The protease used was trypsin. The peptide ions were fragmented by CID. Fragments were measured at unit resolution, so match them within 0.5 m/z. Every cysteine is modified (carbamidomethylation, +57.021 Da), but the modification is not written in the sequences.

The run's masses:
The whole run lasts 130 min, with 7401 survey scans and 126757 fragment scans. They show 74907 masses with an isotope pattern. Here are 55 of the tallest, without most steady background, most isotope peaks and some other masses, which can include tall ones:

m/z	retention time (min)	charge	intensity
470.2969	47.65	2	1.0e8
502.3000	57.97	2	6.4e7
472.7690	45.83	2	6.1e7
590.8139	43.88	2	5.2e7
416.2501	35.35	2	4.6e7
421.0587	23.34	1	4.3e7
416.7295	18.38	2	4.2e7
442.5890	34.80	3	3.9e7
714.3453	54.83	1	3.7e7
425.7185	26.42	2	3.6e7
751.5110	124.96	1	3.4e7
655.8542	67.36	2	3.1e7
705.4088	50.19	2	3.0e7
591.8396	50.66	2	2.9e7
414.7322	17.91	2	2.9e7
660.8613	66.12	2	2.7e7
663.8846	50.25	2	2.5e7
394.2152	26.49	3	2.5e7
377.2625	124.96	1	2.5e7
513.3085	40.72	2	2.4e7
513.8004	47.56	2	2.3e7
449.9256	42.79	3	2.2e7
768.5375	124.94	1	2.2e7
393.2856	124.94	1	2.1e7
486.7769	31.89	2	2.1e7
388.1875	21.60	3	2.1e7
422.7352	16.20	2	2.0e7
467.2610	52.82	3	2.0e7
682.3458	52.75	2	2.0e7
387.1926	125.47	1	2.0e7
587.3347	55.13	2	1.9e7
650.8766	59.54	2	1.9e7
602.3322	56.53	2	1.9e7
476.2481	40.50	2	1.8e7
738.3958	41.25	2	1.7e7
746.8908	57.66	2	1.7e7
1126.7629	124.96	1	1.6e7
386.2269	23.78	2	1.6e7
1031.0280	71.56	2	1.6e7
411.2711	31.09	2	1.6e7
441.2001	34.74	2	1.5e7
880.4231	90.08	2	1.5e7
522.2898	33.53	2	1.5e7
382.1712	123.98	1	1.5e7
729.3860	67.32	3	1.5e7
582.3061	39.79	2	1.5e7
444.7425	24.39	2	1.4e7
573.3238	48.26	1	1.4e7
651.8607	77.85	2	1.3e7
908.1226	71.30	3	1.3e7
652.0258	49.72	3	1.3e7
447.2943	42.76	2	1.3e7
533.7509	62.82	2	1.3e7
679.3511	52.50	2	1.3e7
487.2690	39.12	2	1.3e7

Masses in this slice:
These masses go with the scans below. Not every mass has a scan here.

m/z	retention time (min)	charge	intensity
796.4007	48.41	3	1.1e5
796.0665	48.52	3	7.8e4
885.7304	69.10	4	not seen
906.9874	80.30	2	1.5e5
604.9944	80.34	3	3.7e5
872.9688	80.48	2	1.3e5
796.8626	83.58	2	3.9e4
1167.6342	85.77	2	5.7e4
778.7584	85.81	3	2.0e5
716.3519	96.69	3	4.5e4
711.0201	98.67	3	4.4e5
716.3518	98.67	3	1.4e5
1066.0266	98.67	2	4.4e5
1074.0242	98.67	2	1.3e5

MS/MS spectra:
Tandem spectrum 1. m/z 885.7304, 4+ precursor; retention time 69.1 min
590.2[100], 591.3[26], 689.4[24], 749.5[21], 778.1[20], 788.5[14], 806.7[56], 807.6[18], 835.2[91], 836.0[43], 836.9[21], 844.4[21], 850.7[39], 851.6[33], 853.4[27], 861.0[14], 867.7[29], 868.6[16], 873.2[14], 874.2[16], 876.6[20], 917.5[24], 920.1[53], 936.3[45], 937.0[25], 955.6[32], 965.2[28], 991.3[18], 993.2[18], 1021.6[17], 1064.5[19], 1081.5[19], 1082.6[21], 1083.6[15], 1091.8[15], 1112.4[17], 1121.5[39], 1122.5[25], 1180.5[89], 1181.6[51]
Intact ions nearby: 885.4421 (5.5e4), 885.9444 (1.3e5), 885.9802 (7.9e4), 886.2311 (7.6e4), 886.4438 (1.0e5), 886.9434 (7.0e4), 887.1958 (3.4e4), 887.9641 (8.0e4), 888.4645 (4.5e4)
Peptide call: RLDIPSAPPIAILNSAAGLGGGGAAAAGAAGDKPAAAAEK at M+1, probability 90%
Interpreted peaks: y18++ = 749.5; y19++ = 778.1; y20++ = 806.7; y21++ = 835.2; y23++ = 920.1; y24++ = 955.6; y25++ = 991.3; y27++ = 1091.8; b19++ = 936.3; b21++ = 993.2; b22++ = 1021.6; b25++ = 1121.5; y12-H2O+ = 1081.5; b25-H2O++ = 1112.4; b8+ or b17++ = 850.7

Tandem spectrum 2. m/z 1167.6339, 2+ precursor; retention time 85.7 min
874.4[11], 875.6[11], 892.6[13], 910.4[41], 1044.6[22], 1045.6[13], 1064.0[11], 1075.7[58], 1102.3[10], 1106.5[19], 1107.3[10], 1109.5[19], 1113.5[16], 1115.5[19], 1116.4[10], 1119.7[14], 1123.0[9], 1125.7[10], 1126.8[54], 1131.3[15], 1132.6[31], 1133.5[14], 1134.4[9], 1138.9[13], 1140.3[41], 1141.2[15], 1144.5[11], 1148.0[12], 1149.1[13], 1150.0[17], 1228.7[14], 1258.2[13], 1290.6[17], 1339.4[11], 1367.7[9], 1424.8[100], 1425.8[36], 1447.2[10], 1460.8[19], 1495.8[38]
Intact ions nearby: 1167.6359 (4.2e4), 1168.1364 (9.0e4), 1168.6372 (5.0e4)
Peptide call: LAPELDEAAPVLAGLSEPIMVAK, probability 90%
Interpreted peaks: y8+ = 874.4; y10+ = 1044.6; y11+ = 1115.5; y12+ = 1228.7; y14+ = 1424.8; y15+ = 1495.8; y21++ = 1075.7; b9+ = 910.4; b11+ = 1106.5; b13+ = 1290.6; b15+ = 1460.8; y10+ isotope = 1045.6; b11+ isotope = 1107.3; y11+ isotope = 1116.4; y14+ isotope = 1425.8

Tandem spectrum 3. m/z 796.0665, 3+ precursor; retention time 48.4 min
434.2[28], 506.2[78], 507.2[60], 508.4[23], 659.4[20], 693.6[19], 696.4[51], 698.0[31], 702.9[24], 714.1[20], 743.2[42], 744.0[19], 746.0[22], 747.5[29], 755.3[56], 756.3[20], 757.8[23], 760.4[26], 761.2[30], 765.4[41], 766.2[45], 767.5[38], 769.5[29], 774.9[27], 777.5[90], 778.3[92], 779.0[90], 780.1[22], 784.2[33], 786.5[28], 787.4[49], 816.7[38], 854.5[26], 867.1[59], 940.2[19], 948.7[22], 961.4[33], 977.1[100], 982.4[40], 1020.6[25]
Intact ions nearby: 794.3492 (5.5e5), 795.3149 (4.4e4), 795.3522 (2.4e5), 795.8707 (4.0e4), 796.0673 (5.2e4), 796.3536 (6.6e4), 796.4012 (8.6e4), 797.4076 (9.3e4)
Peptide call: VDHGAAAAPVSEEGLQVTYGSTVK, probability 90%
Interpreted peaks: y4+ = 434.2; y7+ = 755.3; y8+ = 854.5; y9+ = 982.4; b15++ = 702.9; b17++ = 816.7; b18++ = 867.1; b19++ = 948.7; b20++ = 977.1; b21++ = 1020.6; b16-H2O++ = 757.8; y7+ isotope = 756.3

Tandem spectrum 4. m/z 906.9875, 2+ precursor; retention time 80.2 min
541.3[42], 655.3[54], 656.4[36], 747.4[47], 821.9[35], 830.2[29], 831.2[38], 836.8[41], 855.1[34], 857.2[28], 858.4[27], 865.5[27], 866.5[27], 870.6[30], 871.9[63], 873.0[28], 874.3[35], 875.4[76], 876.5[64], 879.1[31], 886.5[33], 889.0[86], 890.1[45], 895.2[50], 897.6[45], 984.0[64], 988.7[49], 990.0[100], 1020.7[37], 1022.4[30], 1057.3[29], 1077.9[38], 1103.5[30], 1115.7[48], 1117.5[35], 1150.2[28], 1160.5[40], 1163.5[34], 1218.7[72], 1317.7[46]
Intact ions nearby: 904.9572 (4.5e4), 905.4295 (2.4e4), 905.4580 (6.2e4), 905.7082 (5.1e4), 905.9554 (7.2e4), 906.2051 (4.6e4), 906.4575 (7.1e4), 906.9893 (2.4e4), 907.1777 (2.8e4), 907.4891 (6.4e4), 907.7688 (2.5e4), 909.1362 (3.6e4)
Peptide call: VPAEVVTEIQSAVSDLR, probability 90%
Interpreted peaks: y7+ = 747.4; y8+ = 875.4; y9+ = 988.7; y10+ = 1117.5; y11+ = 1218.7; y12+ = 1317.7; y8-NH3+ = 858.4

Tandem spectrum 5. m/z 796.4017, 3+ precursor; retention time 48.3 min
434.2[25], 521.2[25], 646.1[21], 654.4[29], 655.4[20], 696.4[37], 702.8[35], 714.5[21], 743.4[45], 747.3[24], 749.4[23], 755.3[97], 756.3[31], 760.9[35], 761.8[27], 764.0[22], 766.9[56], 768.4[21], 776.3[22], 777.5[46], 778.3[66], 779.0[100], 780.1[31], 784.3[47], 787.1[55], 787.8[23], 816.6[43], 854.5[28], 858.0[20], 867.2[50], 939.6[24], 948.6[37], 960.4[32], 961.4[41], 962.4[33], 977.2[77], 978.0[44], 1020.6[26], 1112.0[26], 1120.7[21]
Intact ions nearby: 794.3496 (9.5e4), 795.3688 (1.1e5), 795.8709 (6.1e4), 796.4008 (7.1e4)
Peptide call: VDHGAAAAPVSEEGLQVTYGSTVK at M+1, probability 90%
Interpreted peaks: y4+ = 434.2; y6+ = 654.4; y7+ = 755.3; y8+ = 854.5; y14++ = 749.4; b14++ = 646.1; b15++ = 702.8; b16++ = 766.9; b17++ = 816.6; b18++ = 867.2; b19++ = 948.6; b20++ = 977.2; b21++ = 1020.6; b23++ = 1120.7; b18-H2O++ = 858.0; b19-H2O++ = 939.6; b23-NH3++ or b23-H2O++ = 1112.0; y7+ isotope = 756.3

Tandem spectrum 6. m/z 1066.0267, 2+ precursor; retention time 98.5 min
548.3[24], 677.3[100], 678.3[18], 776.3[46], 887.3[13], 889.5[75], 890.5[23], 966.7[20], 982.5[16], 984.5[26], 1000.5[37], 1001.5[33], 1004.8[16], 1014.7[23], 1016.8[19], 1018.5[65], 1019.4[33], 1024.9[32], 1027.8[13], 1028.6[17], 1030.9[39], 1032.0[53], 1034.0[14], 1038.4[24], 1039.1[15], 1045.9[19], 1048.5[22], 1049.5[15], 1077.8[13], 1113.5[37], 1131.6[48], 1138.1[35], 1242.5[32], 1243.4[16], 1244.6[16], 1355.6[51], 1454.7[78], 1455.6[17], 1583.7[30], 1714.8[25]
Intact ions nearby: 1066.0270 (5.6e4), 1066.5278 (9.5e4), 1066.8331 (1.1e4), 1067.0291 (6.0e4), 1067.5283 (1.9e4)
Peptide call: VDAVEDEELLELVEMELR, probability 99%
Interpreted peaks: y4+ = 548.3; y5+ = 677.3; y6+ = 776.3; y7+ = 889.5; y8+ = 1018.5; y9+ = 1131.6; y17++ = 1016.8; b8+ = 887.3; b9+ = 1000.5; b10+ = 1113.5; b11+ = 1242.5; b12+ = 1355.6; b13+ = 1454.7; b14+ = 1583.7; b15+ = 1714.8; b9-H2O+ = 982.5; y5+ isotope = 678.3; y7+ isotope = 890.5; y8+ isotope = 1019.4; b11+ isotope = 1243.4; b13+ isotope = 1455.6

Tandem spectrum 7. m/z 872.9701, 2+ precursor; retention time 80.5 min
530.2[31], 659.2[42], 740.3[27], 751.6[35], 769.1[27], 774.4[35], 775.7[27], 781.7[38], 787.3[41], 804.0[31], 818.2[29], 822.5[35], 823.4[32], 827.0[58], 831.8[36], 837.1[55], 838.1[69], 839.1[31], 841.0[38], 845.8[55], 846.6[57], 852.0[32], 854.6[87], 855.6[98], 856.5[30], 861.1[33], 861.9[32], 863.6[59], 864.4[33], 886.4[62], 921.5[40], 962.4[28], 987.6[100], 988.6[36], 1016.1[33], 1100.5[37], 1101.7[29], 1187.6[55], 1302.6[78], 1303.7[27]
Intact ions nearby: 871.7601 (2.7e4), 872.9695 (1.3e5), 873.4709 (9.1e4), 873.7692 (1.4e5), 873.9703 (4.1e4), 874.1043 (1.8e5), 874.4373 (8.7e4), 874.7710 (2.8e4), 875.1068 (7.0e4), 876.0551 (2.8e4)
Peptide call: IESIDSLTNLEEIIR, probability 99%
Interpreted peaks: y4+ = 530.2; y5+ = 659.2; y7+ = 886.4; y8+ = 987.6; y9+ = 1100.5; y10+ = 1187.6; y11+ = 1302.6; b7-H2O+ = 740.3; parent-H2O++ = 863.6; y8+ isotope = 988.6; y9+ isotope = 1101.7; y11+ isotope = 1303.7

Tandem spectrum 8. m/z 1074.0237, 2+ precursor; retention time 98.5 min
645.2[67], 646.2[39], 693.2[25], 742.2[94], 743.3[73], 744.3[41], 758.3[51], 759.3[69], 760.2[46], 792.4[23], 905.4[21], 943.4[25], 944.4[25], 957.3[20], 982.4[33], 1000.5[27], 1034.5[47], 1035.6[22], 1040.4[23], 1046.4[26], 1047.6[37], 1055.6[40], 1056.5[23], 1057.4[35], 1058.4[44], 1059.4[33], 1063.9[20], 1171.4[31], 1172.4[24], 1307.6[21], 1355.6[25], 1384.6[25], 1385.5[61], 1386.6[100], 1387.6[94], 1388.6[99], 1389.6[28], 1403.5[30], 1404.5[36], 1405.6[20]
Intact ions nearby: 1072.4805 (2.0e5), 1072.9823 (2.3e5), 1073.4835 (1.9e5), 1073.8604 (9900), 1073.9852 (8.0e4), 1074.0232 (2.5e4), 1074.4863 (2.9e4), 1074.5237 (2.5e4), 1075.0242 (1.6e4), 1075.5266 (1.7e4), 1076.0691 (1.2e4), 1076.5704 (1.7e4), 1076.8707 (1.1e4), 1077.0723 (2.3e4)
Against scan 6, the neutral mass is about 15.99 Da heavier. Recurring here: scan 6's b9+ and b12+. Shifted by that mass: scan 6's y5+ to 693.2, y6+ to 792.4, y7+ to 905.4, y8+ to 1034.5.
Peptide call: VDAVEDEELLELVEM[Oxidation]ELR, probability 90%
Interpreted peaks: y5+ = 693.2; y6+ = 792.4; y7+ = 905.4; y8+ = 1034.5; b7+ = 758.3; b9+ = 1000.5; b12+ = 1355.6; b9-H2O+ = 982.4; y8+ isotope = 1035.6

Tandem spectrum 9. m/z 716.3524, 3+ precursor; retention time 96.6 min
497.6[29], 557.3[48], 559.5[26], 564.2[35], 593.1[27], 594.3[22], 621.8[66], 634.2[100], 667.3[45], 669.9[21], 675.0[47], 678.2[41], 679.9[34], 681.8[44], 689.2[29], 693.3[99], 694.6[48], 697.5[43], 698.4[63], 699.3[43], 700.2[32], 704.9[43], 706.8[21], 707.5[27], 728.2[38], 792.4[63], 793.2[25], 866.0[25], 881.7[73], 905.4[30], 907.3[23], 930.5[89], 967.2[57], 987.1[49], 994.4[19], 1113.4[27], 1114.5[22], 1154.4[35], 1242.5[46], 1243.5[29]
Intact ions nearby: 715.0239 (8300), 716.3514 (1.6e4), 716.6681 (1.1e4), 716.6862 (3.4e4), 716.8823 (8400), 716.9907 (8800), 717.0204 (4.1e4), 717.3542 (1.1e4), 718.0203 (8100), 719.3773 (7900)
Against scan 6, this peptide measures about 16.00 Da heavier. The peaks in common include that scan's b10+ and b11+. Shifted by that mass: that scan's y4+ to 564.2, y5+ to 693.3, y7+ to 905.4.
Peptide call: VDAVEDEELLELVEM[Oxidation]ELR, probability 90%
Interpreted peaks: y4+ = 564.2; y5+ = 693.3; y7+ = 905.4; y16++ = 967.2; b10+ = 1113.4; b10++ = 557.3; b11+ = 1242.5; b11++ = 621.8; b12++ = 678.2; b13++ = 728.2; b15++ = 866.0; b16++ = 930.5; b17++ = 987.1; y6+ or b14++ = 792.4; b10+ isotope = 1114.5; b11+ isotope = 1243.5

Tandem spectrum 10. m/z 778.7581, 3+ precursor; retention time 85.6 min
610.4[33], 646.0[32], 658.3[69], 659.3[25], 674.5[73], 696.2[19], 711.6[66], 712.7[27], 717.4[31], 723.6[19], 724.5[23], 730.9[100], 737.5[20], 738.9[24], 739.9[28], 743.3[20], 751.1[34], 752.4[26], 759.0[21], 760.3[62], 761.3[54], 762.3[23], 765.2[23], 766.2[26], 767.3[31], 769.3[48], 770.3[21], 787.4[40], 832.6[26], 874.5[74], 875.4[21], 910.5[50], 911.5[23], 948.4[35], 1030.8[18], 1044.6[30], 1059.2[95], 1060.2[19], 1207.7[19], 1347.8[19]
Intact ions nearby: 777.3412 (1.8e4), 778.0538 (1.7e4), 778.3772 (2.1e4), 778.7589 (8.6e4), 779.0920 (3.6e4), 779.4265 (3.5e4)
The same neutral mass as scan 2, in a different charge state and at about the same time. Shared peaks include scan 2's b9+, y8+ and y10+.
Peptide call: LAPELDEAAPVLAGLSEPIMVAK, probability 90%
Interpreted peaks: y6+ = 658.3; y7+ = 787.4; y8+ = 874.5; y10+ = 1044.6; b9+ = 910.5; b12++ = 610.4; b13++ = 646.0; b14+ = 1347.8; b14++ = 674.5; b15++ = 730.9; b21++ = 1059.2; y6+ isotope = 659.3; y8+ isotope = 875.4; b9+ isotope = 911.5

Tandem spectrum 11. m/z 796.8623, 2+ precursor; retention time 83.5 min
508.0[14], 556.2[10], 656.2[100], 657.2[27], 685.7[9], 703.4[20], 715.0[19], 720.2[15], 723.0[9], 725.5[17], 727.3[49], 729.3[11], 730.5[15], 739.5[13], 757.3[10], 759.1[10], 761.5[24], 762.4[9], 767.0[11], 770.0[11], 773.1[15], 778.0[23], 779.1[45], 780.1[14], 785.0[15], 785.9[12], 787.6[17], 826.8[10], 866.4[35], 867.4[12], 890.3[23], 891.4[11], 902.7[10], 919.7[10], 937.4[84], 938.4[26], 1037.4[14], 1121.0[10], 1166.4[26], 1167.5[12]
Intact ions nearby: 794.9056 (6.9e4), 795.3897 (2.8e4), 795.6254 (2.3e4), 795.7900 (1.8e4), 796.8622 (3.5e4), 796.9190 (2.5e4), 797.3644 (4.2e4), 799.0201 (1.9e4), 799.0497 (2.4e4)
Peptide call: DVLVEFYAPWCGH, probability 99%
Interpreted peaks: y5+ = 656.2; y6+ = 727.3; y7+ = 890.3; y8+ = 1037.4; y9+ = 1166.4; y12++ = 739.5; b5+ = 556.2; b6+ = 703.4; b7+ = 866.4; b8+ = 937.4; y5+ isotope = 657.2; b7+ isotope = 867.4; y7+ isotope = 891.4; b8+ isotope = 938.4; y9+ isotope = 1167.5

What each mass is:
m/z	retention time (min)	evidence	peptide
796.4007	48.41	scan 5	VDHGAAAAPVSEEGLQVTYGSTVK at M+1
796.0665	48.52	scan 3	VDHGAAAAPVSEEGLQVTYGSTVK
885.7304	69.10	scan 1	RLDIPSAPPIAILNSAAGLGGGGAAAAGAAGDKPAAAAEK at M+1
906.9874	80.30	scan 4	VPAEVVTEIQSAVSDLR
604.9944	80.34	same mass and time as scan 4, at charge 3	VPAEVVTEIQSAVSDLR
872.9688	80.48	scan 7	IESIDSLTNLEEIIR
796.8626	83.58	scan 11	DVLVEFYAPWCGH
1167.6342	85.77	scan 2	LAPELDEAAPVLAGLSEPIMVAK
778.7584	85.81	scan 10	LAPELDEAAPVLAGLSEPIMVAK
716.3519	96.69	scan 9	VDAVEDEELLELVEM[Oxidation]ELR
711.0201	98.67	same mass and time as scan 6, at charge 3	VDAVEDEELLELVEMELR
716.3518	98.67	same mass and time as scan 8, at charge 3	VDAVEDEELLELVEM[Oxidation]ELR
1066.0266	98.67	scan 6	VDAVEDEELLELVEMELR
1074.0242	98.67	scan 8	VDAVEDEELLELVEM[Oxidation]ELR